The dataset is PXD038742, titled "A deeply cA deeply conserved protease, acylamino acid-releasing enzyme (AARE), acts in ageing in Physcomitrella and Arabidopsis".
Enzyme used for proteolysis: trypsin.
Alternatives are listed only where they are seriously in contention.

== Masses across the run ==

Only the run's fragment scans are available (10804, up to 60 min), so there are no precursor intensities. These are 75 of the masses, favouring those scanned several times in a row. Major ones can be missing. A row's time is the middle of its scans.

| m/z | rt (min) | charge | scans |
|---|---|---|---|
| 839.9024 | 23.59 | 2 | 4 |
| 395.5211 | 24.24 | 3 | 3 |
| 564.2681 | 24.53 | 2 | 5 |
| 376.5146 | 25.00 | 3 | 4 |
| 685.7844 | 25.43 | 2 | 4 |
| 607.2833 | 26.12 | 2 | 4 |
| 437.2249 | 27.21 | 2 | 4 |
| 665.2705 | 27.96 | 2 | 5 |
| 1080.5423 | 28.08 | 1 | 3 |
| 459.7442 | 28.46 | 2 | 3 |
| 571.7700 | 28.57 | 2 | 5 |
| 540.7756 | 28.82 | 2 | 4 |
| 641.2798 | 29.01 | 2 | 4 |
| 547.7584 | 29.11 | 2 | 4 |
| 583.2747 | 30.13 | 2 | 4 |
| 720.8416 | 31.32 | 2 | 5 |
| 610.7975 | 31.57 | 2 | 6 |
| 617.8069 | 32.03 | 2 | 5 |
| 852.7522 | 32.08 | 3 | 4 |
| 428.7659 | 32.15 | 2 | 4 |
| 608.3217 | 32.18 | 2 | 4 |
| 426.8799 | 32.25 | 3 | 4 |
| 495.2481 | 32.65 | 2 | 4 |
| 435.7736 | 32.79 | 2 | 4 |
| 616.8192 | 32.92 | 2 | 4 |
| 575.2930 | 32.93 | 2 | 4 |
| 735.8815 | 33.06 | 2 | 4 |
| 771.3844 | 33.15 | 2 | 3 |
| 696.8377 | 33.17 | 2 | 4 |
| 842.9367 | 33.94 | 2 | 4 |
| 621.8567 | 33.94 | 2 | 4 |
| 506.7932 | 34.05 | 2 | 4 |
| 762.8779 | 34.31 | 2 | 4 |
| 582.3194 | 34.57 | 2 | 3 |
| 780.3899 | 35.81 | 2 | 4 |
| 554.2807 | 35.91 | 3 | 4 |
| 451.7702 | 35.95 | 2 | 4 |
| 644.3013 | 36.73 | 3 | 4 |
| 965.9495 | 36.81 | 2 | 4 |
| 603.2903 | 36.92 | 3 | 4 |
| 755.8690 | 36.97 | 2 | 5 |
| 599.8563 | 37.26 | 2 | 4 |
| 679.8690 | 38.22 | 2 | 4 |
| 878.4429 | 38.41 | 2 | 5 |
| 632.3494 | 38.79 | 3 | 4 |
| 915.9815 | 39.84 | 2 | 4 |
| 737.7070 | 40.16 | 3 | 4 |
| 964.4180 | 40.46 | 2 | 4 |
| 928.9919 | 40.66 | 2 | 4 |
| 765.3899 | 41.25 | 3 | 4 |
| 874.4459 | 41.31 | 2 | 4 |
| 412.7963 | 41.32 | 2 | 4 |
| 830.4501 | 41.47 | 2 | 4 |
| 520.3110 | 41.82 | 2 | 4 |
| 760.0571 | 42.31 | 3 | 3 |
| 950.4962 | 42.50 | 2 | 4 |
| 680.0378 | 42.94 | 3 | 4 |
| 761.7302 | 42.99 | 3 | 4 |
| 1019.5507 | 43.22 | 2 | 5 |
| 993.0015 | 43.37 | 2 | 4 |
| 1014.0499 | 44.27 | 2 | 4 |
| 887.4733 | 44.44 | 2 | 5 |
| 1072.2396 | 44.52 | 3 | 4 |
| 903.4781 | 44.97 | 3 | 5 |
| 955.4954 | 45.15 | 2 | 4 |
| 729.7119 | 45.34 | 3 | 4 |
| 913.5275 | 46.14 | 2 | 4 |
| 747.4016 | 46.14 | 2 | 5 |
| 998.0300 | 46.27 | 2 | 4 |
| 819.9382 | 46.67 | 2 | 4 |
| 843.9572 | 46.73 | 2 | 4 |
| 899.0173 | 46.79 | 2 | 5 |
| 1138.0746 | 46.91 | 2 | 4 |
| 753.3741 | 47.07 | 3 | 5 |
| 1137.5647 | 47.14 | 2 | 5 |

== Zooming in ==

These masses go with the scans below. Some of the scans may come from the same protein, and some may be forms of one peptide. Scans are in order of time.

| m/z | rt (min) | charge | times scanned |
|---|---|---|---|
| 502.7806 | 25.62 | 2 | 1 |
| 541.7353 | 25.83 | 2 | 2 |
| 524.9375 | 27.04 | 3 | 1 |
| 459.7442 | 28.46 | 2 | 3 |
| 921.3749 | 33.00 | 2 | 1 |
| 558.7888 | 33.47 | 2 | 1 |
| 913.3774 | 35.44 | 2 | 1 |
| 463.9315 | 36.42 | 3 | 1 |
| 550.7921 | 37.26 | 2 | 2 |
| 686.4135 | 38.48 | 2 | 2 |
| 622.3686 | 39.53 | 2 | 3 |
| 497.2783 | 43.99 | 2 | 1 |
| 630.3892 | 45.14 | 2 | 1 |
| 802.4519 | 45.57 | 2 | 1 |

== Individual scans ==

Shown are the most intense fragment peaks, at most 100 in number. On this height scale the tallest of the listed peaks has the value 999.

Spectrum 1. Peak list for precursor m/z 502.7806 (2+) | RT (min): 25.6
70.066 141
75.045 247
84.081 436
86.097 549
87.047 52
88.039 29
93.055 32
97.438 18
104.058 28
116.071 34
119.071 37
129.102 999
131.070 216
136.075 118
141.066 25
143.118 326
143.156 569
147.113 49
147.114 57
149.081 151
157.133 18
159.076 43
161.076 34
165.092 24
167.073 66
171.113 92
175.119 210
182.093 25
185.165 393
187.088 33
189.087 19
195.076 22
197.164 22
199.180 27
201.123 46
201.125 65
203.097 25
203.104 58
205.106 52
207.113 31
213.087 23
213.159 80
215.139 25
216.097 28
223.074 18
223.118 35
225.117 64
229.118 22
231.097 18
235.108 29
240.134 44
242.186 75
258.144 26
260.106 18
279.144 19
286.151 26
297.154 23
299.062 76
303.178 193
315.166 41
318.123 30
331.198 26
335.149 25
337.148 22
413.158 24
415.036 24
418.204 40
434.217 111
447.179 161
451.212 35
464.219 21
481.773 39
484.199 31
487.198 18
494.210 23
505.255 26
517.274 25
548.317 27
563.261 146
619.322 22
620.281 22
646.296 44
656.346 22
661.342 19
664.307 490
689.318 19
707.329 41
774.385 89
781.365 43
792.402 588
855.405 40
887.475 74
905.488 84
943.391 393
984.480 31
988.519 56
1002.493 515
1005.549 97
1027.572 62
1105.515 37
Peak annotations: 175.119 = y1 +R; 335.149 = y2 +C(cam); 434.217 = y3 +V; 563.261 = y4 +E; 664.307 = y5 +T; 792.402 = y6 +K; 905.488 = y7 +L; 213.159 = b2 +VL; 318.123 = y2-NH3; 646.296 = y5-H2O; 774.385 = y6-H2O; 887.475 = y7-H2O; 185.165 = a2; 84.081 = imm K-NH3; 86.097 = imm L/I
Peptide matches: {"VLKTEVC(cam)R": 0.99}

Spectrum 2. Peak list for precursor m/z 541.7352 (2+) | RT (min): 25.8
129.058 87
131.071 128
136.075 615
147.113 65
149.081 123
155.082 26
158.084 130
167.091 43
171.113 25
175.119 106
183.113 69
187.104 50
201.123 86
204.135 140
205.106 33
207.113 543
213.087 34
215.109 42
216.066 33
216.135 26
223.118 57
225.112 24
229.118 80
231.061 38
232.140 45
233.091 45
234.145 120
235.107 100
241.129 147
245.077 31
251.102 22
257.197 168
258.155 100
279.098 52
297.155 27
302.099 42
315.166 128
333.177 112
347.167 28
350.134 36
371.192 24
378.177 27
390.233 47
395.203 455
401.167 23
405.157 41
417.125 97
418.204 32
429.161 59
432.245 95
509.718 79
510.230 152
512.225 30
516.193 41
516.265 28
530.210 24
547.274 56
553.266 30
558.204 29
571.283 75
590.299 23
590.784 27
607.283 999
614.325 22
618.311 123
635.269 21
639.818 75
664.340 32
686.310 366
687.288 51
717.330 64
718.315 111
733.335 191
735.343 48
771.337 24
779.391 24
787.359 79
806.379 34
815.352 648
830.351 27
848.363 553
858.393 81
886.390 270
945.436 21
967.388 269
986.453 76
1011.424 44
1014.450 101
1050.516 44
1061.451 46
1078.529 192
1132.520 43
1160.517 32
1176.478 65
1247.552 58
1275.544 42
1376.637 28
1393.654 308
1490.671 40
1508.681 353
Peak annotations: 147.113 = y1 +K; 204.135 = y2 +G; 333.177 = y3 +E; 432.245 = y4 +V; 547.274 = y5 +D; 618.311 = y6 +A; 733.335 = y7 +D; 848.363 = y8 +D; 1011.424 = y9 +Y; 235.107 = b2 +AY; 350.134 = b3 +D; 315.166 = y3-H2O; 830.351 = y8-H2O; 207.113 = a2; 302.099 = int DDA; 401.167 = int DADV; 417.125 = int DDAD; 136.075 = imm Y
Peptide matches: {"AYDDADVEGK": 0.99}
Probably co-isolated: LDDVERDSSSQGVSK, 3+, precursor 541.26. Ions: 229.118 = b2; 234.145 = y2; 390.233 = y4; 779.391 = y8; 1050.516 = y10; 1393.654 = y13; 1508.681 = y14

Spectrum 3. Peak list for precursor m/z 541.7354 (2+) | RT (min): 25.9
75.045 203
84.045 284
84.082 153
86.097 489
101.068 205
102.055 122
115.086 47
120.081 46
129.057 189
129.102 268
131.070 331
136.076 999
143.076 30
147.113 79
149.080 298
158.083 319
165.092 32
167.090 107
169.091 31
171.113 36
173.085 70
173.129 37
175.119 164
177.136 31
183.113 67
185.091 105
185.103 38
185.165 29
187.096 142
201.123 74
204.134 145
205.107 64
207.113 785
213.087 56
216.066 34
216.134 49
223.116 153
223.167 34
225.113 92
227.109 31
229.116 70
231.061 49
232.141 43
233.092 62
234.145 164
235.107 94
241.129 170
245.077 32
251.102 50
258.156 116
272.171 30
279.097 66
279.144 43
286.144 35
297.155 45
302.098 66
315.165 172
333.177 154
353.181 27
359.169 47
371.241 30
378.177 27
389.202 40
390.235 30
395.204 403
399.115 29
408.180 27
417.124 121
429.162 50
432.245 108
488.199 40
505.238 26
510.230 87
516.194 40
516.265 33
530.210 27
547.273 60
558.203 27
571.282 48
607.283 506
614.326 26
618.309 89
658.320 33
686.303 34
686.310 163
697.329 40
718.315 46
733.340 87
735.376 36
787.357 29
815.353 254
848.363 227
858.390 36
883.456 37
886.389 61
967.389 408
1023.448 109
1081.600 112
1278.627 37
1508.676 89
Same precursor as scan 2 and at about the same time. Shared peaks include that scan's y1, y2, y3, y4, y5, y6, y7 and y8.
Peak annotations: 147.113 = y1 +K; 204.134 = y2 +G; 333.177 = y3 +E; 432.245 = y4 +V; 547.273 = y5 +D; 618.309 = y6 +A; 733.340 = y7 +D; 848.363 = y8 +D; 235.107 = b2 +AY; 129.102 = y1-H2O; 315.165 = y3-H2O; 207.113 = a2; 302.098 = int DDA; 417.124 = int DDAD; 84.045 = imm E-H2O; 84.082 = imm K-NH3; 102.055 = imm E; 136.076 = imm Y
Peptide matches: {"AYDDADVEGK": 0.99}

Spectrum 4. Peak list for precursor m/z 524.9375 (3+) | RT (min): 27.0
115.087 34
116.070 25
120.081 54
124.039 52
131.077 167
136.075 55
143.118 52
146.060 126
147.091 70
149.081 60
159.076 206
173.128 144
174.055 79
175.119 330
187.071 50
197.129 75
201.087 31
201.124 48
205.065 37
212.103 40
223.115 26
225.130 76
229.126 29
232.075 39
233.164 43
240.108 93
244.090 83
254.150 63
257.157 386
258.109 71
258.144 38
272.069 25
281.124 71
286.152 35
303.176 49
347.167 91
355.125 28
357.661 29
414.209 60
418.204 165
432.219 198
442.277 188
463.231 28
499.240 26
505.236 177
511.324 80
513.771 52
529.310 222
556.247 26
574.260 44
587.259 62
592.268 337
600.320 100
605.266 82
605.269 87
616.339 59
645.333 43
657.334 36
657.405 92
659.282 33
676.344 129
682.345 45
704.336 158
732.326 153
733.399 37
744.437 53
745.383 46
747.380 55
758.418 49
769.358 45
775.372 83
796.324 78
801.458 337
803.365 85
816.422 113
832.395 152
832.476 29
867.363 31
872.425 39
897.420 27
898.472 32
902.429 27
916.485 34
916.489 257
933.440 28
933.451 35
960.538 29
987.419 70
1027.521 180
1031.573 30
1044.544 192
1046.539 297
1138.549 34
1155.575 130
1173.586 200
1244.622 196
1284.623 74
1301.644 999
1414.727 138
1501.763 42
Peak annotations: 175.119 = y1 +R; 442.277 = y4 +PVA; 529.310 = y5 +S; 657.405 = y6 +K; 744.437 = y7 +S; 801.458 = y8 +G; 916.485 = y9 +D; 1044.544 = y10 +Q; 1173.586 = y11 +E; 1244.622 = y12 +A; 1301.644 = y13 +G; 1414.727 = y14 +L; 1501.763 = y15 +S; 159.076 = b2 +AS; 898.472 = y9-H2O; 1027.521 = y10-NH3; 513.771 = y10-H2O^2; 1155.575 = y11-H2O; 1284.623 = y13-NH3; 254.150 = b3-H2O; 258.109 = int GAE; 258.144 = int SLG
Peptide matches: {"ASLGAEQDGSKSPVAR": 0.99}

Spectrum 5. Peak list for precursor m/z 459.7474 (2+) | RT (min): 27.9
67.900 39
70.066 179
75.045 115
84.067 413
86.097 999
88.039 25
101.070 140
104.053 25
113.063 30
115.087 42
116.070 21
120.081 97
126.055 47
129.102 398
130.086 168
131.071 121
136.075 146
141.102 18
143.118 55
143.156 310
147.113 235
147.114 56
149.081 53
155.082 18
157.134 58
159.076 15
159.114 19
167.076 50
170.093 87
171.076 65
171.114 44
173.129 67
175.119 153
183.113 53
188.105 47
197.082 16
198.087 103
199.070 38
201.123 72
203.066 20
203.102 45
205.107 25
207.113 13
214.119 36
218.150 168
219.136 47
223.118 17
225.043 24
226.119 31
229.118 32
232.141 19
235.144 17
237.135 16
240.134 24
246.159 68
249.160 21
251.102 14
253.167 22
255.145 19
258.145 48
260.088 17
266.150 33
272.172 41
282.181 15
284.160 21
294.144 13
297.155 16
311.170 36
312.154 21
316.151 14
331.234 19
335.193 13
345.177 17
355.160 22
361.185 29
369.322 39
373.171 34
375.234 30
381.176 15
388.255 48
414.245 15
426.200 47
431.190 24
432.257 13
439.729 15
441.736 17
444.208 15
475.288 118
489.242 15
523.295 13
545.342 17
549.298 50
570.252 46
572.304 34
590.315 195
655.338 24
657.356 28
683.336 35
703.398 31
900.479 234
Peak annotations: 147.113 = y1 +K; 218.150 = y2 +A; 331.234 = y3 +L; 388.255 = y4 +G; 475.288 = y5 +S; 590.315 = y6 +D; 703.398 = y7 +L; 444.208 = b4; 129.102 = y1-H2O; 130.086 = y1-NH3; 201.123 = y2-NH3; 572.304 = y6-H2O; 198.087 = b2-H2O; 199.070 = b2-NH3; 311.170 = b3-H2O; 312.154 = b3-NH3; 426.200 = b4-H2O; 570.252 = b6-H2O; 683.336 = b7-H2O; 101.070 = a1; 188.105 = a2; 240.134 = int SGL-H2O; 258.145 = int SGL; 260.088 = int DSG; 316.151 = int SLD; 373.171 = int LDSG; 86.097 = imm L/I; 88.039 = imm D
Peptide matches: {"QSLDSGLAK": 0.99}

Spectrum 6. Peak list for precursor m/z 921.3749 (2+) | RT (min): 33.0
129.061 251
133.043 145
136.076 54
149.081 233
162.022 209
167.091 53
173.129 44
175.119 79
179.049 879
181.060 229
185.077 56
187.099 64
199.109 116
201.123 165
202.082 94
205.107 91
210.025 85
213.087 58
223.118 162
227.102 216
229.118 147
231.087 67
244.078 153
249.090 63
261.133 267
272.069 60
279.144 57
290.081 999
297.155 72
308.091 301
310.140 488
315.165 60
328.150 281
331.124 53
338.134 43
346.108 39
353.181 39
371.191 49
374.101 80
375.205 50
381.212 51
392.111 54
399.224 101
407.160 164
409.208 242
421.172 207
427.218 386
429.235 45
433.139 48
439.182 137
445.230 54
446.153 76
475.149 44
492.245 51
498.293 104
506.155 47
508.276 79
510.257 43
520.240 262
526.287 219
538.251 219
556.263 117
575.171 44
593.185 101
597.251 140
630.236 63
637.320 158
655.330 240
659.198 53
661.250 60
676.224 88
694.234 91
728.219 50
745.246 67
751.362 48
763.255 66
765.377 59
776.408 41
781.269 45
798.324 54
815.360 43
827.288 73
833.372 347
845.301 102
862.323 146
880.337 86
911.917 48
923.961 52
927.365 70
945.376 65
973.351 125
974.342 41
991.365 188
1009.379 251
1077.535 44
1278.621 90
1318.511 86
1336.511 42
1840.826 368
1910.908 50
Peak annotations: 179.049 = y1 +C(cam); 308.091 = y2 +E; 407.160 = y3 +V; 833.372 = y7; 202.082 = b2 +SN; 331.124 = b3 +E; 446.153 = b4 +D; 593.185 = b5 +M(ox); 694.234 = b6 +T; 781.269 = b7 +S; 880.337 = b8 +V; 1009.379 = b9 +E; 1336.511 = b12 +PET; 290.081 = y2-H2O; 815.360 = y7-H2O; 575.171 = b5-H2O; 630.236 = b6-CH4SO; 676.224 = b6-H2O; 763.255 = b7-H2O; 862.323 = b8-H2O; 945.376 = b9-CH4SO; 991.365 = b9-H2O; 1318.511 = b12-H2O; 310.140 = int PET-H2O; 328.150 = int PET; 374.101 = int EDM(ox)-H2O; 392.111 = int EDM(ox); 427.218 = int PETV; 429.235 = int ETVV; 506.155 = int NEDM(ox); 526.287 = int PETVV; 655.330 = int PETVVE; 133.043 = imm C(cam)
Peptide matches: {"SNEDM(ox)TSVEPETVVEC(cam)": 0.99}

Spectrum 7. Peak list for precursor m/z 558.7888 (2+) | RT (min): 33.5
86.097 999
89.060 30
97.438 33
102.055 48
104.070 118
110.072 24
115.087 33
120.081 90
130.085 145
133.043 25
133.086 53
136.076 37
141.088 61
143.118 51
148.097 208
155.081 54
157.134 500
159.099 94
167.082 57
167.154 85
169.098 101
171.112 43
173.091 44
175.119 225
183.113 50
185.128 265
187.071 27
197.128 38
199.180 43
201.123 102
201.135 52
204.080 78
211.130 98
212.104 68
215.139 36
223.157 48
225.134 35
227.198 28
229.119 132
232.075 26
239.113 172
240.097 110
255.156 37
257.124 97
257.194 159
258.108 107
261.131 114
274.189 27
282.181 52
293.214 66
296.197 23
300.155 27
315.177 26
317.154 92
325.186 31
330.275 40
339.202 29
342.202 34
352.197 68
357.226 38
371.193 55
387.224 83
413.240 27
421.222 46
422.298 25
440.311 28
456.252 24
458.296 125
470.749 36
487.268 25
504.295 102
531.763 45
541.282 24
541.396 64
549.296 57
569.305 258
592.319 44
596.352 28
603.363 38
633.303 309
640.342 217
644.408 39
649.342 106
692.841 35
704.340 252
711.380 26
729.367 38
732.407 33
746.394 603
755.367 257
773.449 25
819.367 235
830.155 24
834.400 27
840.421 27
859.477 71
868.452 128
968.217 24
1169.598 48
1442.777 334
Peak annotations: 175.119 = y1 +R; 274.189 = y2 +V; 421.222 = y3 +M(ox); 633.303 = y5 +PD; 317.154 = y5^2; 704.340 = y6 +A; 819.367 = y7 +D; 185.128 = b2 +AL; 413.240 = b4 +ID; 357.226 = y3-CH4SO; 569.305 = y5-CH4SO; 640.342 = y6-CH4SO; 755.367 = y7-CH4SO; 868.452 = y8-CH4SO; 157.134 = a2; 300.155 = int IDA; 342.202 = int LID; 86.097 = imm L/I
Peptide matches: {"ALIDAPDM(ox)VR": 0.99}

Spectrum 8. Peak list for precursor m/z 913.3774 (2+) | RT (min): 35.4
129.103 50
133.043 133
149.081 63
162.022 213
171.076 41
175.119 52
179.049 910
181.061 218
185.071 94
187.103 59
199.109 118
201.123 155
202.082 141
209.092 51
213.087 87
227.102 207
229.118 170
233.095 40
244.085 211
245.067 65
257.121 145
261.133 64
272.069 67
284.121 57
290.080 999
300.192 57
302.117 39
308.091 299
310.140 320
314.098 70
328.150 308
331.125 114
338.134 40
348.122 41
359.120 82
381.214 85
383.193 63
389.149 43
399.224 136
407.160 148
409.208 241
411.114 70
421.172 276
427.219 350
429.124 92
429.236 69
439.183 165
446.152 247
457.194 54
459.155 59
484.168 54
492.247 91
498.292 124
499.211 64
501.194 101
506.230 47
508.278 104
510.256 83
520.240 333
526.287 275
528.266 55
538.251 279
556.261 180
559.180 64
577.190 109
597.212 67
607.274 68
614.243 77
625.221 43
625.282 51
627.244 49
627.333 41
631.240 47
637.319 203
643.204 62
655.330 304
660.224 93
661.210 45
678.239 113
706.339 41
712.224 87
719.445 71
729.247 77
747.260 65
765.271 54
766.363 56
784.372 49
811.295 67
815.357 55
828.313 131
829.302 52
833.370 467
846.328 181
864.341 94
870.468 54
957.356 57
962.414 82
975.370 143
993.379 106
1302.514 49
Compared with scan 6, the neutral mass is about 16.00 Da lighter. Shared peaks include that scan's b2, b3, b4, y1, y2, y3 and y7. Shifted by that mass: that scan's b5 to 577.190, b6 to 678.239, b7 to 765.271, b8 to 864.341, b9 to 993.379.
Peak annotations: 179.049 = y1 +C(cam); 308.091 = y2 +E; 407.160 = y3 +V; 506.230 = y4 +V; 607.274 = y5 +T; 833.370 = y7 +PE; 962.414 = y8 +E; 202.082 = b2 +SN; 331.125 = b3 +E; 446.152 = b4 +D; 577.190 = b5 +M; 678.239 = b6 +T; 765.271 = b7 +S; 864.341 = b8 +V; 993.379 = b9 +E; 290.080 = y2-H2O; 389.149 = y3-H2O; 815.357 = y7-H2O; 314.098 = b3-NH3; 429.124 = b4-NH3; 559.180 = b5-H2O; 660.224 = b6-H2O; 661.210 = b6-NH3; 747.260 = b7-H2O; 846.328 = b8-H2O; 975.370 = b9-H2O; 1302.514 = b12-H2O; 300.192 = int TVV; 310.140 = int PET-H2O; 328.150 = int PET; 348.122 = int DMT; 359.120 = int NED; 427.219 = int PETV; 429.236 = int ETVV; 457.194 = int EPET; 526.287 = int PETVV; 655.330 = int PETVVE; 133.043 = imm C(cam)
Peptide matches: {"SNEDMTSVEPETVVEC(cam)": 0.99}

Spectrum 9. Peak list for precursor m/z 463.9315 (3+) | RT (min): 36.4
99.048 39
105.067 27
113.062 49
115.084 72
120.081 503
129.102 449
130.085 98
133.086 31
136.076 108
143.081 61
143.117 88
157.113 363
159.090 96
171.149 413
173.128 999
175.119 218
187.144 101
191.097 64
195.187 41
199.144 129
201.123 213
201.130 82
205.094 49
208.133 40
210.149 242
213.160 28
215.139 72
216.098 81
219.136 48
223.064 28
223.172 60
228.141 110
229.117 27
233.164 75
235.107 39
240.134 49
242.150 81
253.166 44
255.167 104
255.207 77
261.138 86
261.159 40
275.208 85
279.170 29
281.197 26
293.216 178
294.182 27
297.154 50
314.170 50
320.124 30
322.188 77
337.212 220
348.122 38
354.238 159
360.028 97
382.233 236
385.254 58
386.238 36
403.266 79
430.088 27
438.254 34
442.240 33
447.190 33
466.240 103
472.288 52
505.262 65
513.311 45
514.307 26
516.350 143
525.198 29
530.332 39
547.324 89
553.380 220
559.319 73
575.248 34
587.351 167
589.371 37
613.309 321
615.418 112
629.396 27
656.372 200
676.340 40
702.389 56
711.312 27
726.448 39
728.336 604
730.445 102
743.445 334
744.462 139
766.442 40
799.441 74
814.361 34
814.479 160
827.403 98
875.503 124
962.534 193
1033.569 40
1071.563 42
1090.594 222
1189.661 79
Peak annotations: 275.208 = y2 +KK; 403.266 = y3 +Q; 516.350 = y4 +I; 615.418 = y5 +V; 744.462 = y6 +E; 875.503 = y7 +M; 438.254 = y7^2; 962.534 = y8 +S; 1033.569 = y9 +A; 1090.594 = y10 +G; 1189.661 = y11 +V; 201.123 = b2 +SI; 129.102 = y1-H2O; 130.085 = y1-NH3; 385.254 = y3-H2O; 386.238 = y3-NH3; 726.448 = y6-H2O; 173.128 = a2; 216.098 = int GAS; 348.122 = int SME; 447.190 = int SMEV
Peptide matches: {"SIVGASMEVIQKK": 0.99}

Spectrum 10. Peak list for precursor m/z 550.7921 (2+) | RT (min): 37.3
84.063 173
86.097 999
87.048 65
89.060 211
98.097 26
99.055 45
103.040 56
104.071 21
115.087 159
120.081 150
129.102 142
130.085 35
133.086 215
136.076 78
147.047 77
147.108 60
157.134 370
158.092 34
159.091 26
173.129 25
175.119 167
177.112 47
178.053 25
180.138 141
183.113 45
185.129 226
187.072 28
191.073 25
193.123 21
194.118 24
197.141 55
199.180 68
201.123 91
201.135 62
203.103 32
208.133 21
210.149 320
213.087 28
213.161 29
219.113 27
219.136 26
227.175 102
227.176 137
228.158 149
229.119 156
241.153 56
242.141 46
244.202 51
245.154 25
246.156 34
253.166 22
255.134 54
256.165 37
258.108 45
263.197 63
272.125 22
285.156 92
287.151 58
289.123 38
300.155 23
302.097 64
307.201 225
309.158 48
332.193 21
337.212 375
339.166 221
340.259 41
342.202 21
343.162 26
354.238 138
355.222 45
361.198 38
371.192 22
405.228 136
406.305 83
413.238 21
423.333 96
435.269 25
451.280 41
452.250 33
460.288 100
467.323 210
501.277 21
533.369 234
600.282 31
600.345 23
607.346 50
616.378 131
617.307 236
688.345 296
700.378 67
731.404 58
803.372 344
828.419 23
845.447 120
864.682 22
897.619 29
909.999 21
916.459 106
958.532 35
Relative to scan 7, the neutral mass is about 15.99 Da lighter. Recurring here: scan 7's b2, b4 and y1. Shifted by that mass, divided by the ion's charge: scan 7's y3 to 405.228, y5 to 617.307, y5^2 to 309.158, y6 to 688.345, y7 to 803.372.
Peak annotations: 175.119 = y1 +R; 405.228 = y3 +MV; 617.307 = y5 +PD; 309.158 = y5^2; 688.345 = y6 +A; 803.372 = y7 +D; 916.459 = y8 +I; 185.129 = b2 +AL; 413.238 = b4 +ID; 158.092 = y1-NH3; 600.282 = y5-NH3; 300.155 = y5-H2O^2; 157.134 = a2; 342.202 = int LID; 86.097 = imm L/I
Peptide matches: {"ALIDAPDMVR": 0.99}

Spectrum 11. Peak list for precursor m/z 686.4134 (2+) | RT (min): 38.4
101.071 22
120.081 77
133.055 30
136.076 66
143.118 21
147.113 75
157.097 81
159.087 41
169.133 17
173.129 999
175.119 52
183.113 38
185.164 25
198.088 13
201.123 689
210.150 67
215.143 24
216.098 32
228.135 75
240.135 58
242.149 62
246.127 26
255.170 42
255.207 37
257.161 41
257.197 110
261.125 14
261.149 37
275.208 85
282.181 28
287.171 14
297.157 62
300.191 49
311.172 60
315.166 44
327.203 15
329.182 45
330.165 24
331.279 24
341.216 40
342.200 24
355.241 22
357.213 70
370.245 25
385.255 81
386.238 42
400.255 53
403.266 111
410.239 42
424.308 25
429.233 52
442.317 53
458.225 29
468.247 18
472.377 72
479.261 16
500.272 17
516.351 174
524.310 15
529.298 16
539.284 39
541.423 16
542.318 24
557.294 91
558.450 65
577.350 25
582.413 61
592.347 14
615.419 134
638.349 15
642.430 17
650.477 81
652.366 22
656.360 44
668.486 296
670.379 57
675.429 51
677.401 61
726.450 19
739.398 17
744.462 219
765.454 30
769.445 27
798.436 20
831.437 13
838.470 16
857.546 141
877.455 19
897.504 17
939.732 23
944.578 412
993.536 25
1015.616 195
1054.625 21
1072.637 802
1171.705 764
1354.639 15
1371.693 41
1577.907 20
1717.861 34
Peak annotations: 147.113 = y1 +K; 275.208 = y2 +K; 403.266 = y3 +Q; 516.351 = y4 +I; 615.419 = y5 +V; 744.462 = y6 +E; 857.546 = y7 +L; 944.578 = y8 +S; 1015.616 = y9 +A; 1072.637 = y10 +G; 1171.705 = y11 +V; 201.123 = b2 +SI; 300.191 = b3 +V; 357.213 = b4 +G; 257.197 = y2-H2O; 385.255 = y3-H2O; 386.238 = y3-NH3; 726.450 = y6-H2O; 1054.625 = y10-H2O; 577.350 = y11-H2O^2; 183.113 = b2-H2O; 282.181 = b3-H2O; 410.239 = b5-H2O; 739.398 = b8-H2O; 838.470 = b9-H2O; 173.129 = a2; 157.097 = int VG; 198.088 = int GAS-H2O; 216.098 = int GAS; 228.135 = int VGA; 242.149 = int IQ; 257.161 = int QK; 315.166 = int VGAS; 329.182 = int GASL; 330.165 = int SLE; 341.216 = int VIQ; 342.200 = int LEV; 370.245 = int IQK; 429.233 = int SLEV; 101.071 = imm Q
Peptide matches: {"SIVGASLEVIQKK": 0.99}

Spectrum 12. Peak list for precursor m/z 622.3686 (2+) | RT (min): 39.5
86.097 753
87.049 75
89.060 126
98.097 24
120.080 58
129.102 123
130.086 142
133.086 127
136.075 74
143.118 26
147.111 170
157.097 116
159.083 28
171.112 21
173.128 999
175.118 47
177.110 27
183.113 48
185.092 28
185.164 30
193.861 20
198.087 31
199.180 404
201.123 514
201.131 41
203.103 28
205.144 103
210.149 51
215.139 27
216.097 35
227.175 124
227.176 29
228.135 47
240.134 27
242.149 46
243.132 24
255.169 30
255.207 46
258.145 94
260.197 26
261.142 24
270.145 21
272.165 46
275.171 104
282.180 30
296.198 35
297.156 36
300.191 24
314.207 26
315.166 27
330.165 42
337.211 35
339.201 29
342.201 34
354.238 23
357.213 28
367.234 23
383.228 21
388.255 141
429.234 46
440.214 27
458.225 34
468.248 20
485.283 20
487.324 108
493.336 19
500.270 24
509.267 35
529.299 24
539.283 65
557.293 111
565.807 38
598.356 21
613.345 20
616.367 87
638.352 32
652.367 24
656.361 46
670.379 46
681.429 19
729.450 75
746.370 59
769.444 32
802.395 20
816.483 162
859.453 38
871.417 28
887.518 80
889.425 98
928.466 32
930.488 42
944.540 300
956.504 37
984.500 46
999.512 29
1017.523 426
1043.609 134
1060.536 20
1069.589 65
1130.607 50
Compared with scan 11, the neutral mass is about 128.09 Da lighter. Shared peaks include that scan's b2, b3, b4 and y1. Shifted by that mass: scan 11's y3 to 275.171 (y2 here), y4 to 388.255 (y3 here), y5 to 487.324 (y4 here), y6 to 616.367 (y5 here), y7 to 729.450 (y6 here).
Peak annotations: 147.111 = y1 +K; 275.171 = y2 +Q; 388.255 = y3 +I; 487.324 = y4 +V; 616.367 = y5 +E; 729.450 = y6 +L; 816.483 = y7 +S; 887.518 = y8 +A; 944.540 = y9 +G; 1043.609 = y10 +V; 201.123 = b2 +SI; 300.191 = b3 +V; 357.213 = b4 +G; 129.102 = y1-H2O; 130.086 = y1-NH3; 258.145 = y2-NH3; 598.356 = y5-H2O; 183.113 = b2-H2O; 282.180 = b3-H2O; 339.201 = b4-H2O; 173.128 = a2; 157.097 = int VG; 198.087 = int GAS-H2O; 215.139 = int LE-CO; 216.097 = int GAS; 228.135 = int VGA; 242.149 = int IQ; 243.132 = int LE; 315.166 = int VGAS; 330.165 = int SLE; 342.201 = int LEV; 429.234 = int SLEV; 86.097 = imm L/I
Peptide matches: {"SIVGASLEVIQK": 0.99}

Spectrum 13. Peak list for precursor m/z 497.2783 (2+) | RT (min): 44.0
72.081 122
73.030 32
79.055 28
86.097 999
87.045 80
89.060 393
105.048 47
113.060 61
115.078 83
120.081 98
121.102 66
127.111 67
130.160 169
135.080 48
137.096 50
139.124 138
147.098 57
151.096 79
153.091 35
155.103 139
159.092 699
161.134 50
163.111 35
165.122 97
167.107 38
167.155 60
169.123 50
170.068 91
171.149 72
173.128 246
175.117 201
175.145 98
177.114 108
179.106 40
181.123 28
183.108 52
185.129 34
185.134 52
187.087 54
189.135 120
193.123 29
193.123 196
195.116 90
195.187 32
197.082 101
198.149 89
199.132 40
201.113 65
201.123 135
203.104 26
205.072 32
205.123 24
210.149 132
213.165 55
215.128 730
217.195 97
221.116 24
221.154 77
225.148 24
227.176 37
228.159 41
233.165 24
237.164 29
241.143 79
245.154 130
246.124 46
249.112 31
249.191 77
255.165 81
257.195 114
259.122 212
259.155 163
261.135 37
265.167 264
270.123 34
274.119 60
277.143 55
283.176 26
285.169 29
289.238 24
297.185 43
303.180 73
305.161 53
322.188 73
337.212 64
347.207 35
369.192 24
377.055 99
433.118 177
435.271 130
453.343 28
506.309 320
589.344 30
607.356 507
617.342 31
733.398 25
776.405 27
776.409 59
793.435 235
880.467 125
Peak annotations: 175.117 = y1 +R; 322.188 = y2 +F; 435.271 = y3 +L; 506.309 = y4 +A; 607.356 = y5 +T; 793.435 = y6 +W; 880.467 = y7 +S; 201.123 = b2 +LS; 305.161 = y2-NH3; 589.344 = y5-H2O; 776.409 = y6-NH3; 369.192 = b3-H2O; 173.128 = a2; 86.097 = imm L/I; 120.081 = imm F; 159.092 = imm W
Peptide matches: {"LSWTALFR": 0.99}

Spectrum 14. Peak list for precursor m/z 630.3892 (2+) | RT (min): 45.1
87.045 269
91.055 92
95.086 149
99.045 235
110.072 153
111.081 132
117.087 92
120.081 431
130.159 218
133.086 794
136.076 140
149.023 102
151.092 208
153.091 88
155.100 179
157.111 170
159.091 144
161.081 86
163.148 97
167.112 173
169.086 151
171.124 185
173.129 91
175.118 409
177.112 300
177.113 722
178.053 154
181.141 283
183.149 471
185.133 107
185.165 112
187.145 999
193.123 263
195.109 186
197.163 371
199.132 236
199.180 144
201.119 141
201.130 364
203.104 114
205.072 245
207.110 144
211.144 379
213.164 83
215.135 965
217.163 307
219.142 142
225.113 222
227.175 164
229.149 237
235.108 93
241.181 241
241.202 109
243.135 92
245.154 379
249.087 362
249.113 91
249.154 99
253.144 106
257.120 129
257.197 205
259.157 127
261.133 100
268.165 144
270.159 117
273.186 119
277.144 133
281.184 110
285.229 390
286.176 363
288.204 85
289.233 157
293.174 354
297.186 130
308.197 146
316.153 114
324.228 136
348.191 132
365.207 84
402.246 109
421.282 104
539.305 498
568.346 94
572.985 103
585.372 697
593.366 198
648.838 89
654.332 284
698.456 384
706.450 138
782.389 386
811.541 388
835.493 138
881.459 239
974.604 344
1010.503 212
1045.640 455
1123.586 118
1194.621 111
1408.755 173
Peak annotations: 175.118 = y1 +R; 585.372 = y5; 698.456 = y6 +L; 811.541 = y7 +L; 974.604 = y8 +Y; 1045.640 = y9 +A; 286.176 = b3 +TLA; 568.346 = y5-NH3; 268.165 = b3-H2O; 187.145 = a2; 324.228 = int LLP; 348.191 = int LAY; 136.076 = imm Y
Peptide matches: {"TLAYLLPILSR": 0.99}
Probably co-isolated: GLPPILTALEVQDHNLR, 3+, precursor 629.36. Ions: 288.204 = y2; 402.246 = y3; 539.305 = y4; 654.332 = y5; 782.389 = y6; 881.459 = y7; 1010.503 = y8; 1123.586 = y9; 1194.621 = y10; 1408.755 = y12

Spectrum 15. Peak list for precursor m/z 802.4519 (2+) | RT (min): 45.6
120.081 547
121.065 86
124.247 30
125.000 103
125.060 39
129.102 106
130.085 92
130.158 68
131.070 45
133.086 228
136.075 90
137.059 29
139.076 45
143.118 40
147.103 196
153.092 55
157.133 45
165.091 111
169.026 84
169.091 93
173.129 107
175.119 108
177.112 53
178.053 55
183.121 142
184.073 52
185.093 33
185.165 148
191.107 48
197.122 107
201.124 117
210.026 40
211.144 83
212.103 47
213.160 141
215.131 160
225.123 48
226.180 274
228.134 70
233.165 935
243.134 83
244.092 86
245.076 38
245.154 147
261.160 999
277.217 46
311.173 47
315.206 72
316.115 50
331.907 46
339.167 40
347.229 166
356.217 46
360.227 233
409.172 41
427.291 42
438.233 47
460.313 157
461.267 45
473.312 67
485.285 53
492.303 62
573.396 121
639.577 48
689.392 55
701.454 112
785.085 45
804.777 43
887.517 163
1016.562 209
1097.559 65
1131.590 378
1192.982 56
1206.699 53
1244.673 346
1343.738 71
Peak annotations: 347.229 = y3 +SIK; 460.313 = y4 +L; 573.396 = y5 +L; 701.454 = y6 +Q; 887.517 = y8 +AD; 1016.562 = y9 +E; 1131.590 = y10 +D; 1244.673 = y11 +L; 1343.738 = y12 +V; 261.160 = b2 +FL; 360.227 = b3 +V; 473.312 = b4 +L; 129.102 = y1-H2O; 130.085 = y1-NH3; 233.165 = a2; 173.129 = int LS-CO; 185.165 = int LV-CO; 201.124 = int LS; 213.160 = int LV; 244.092 = int DQ; 245.076 = int DE; 316.115 = int DEA; 427.291 = int LLSI; 120.081 = imm F
Peptide matches: {"FLVLDEADQLLSIK": 0.99}

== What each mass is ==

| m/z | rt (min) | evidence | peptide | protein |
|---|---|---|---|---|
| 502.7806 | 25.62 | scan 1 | VLKTEVC(cam)R | TRASH domain-containing protein (A9SBP8) |
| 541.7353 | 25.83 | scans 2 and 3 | AYDDADVEGK | Large ribosomal subunit protein eL14 domain-containing protein (A0A7I3ZE60) |
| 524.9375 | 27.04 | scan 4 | ASLGAEQDGSKSPVAR | TPX2 C-terminal domain-containing protein (A0A2K1IIK0) |
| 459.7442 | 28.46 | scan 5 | QSLDSGLAK | TPX2 C-terminal domain-containing protein (A0A2K1IIK0) |
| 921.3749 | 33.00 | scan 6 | SNEDM(ox)TSVEPETVVEC(cam) | TPX2 C-terminal domain-containing protein (A0A2K1IIK0) |
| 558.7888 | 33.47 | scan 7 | ALIDAPDM(ox)VR | Large ribosomal subunit protein eL14 domain-containing protein (A0A7I3ZE60) |
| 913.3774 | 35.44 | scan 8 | SNEDMTSVEPETVVEC(cam) | TPX2 C-terminal domain-containing protein (A0A2K1IIK0) |
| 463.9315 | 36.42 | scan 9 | SIVGASMEVIQKK | a variant or close relative of TRASH domain-containing protein (A9SBP8) |
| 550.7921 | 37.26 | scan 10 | ALIDAPDMVR | Large ribosomal subunit protein eL14 domain-containing protein (A0A7I3ZE60) |
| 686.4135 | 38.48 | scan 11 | SIVGASLEVIQKK | TRASH domain-containing protein (A9SBP8) |
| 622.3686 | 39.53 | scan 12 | SIVGASLEVIQK | TRASH domain-containing protein (A9SBP8) |
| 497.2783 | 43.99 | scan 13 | LSWTALFR | TRASH domain-containing protein (A9SBP8) |
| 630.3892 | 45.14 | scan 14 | TLAYLLPILSR | RNA helicase (A0A2K1L1C0) |
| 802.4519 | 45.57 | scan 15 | FLVLDEADQLLSIK | RNA helicase (A0A2K1L1C0) |

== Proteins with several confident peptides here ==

- Scans 1, 9, 11, 12 and 13: 5 peptides of TRASH domain-containing protein (LOC112292397, A9SBP8, Physcomitrium patens) or of its close relatives.
- Scans 2, 3, 7 and 10: 2 peptides of Large ribosomal subunit protein eL14 domain-containing protein (LOC112273672, A0A7I3ZE60, Physcomitrium patens). These scans cover residues 91-100 and 130-139 of its 189 residues.
- Scans 4, 5, 6 and 8: 3 peptides of TPX2 C-terminal domain-containing protein (PHYPA_027792, A0A2K1IIK0, Physcomitrium patens). These scans cover residues 318-333, 363-371 and 378-393 of its 393 residues.
- Scans 14 and 15: 2 peptides of RNA helicase (LOC112279067, A0A2K1L1C0, Physcomitrium patens). These scans cover residues 158-168 and 270-283 of its 588 residues.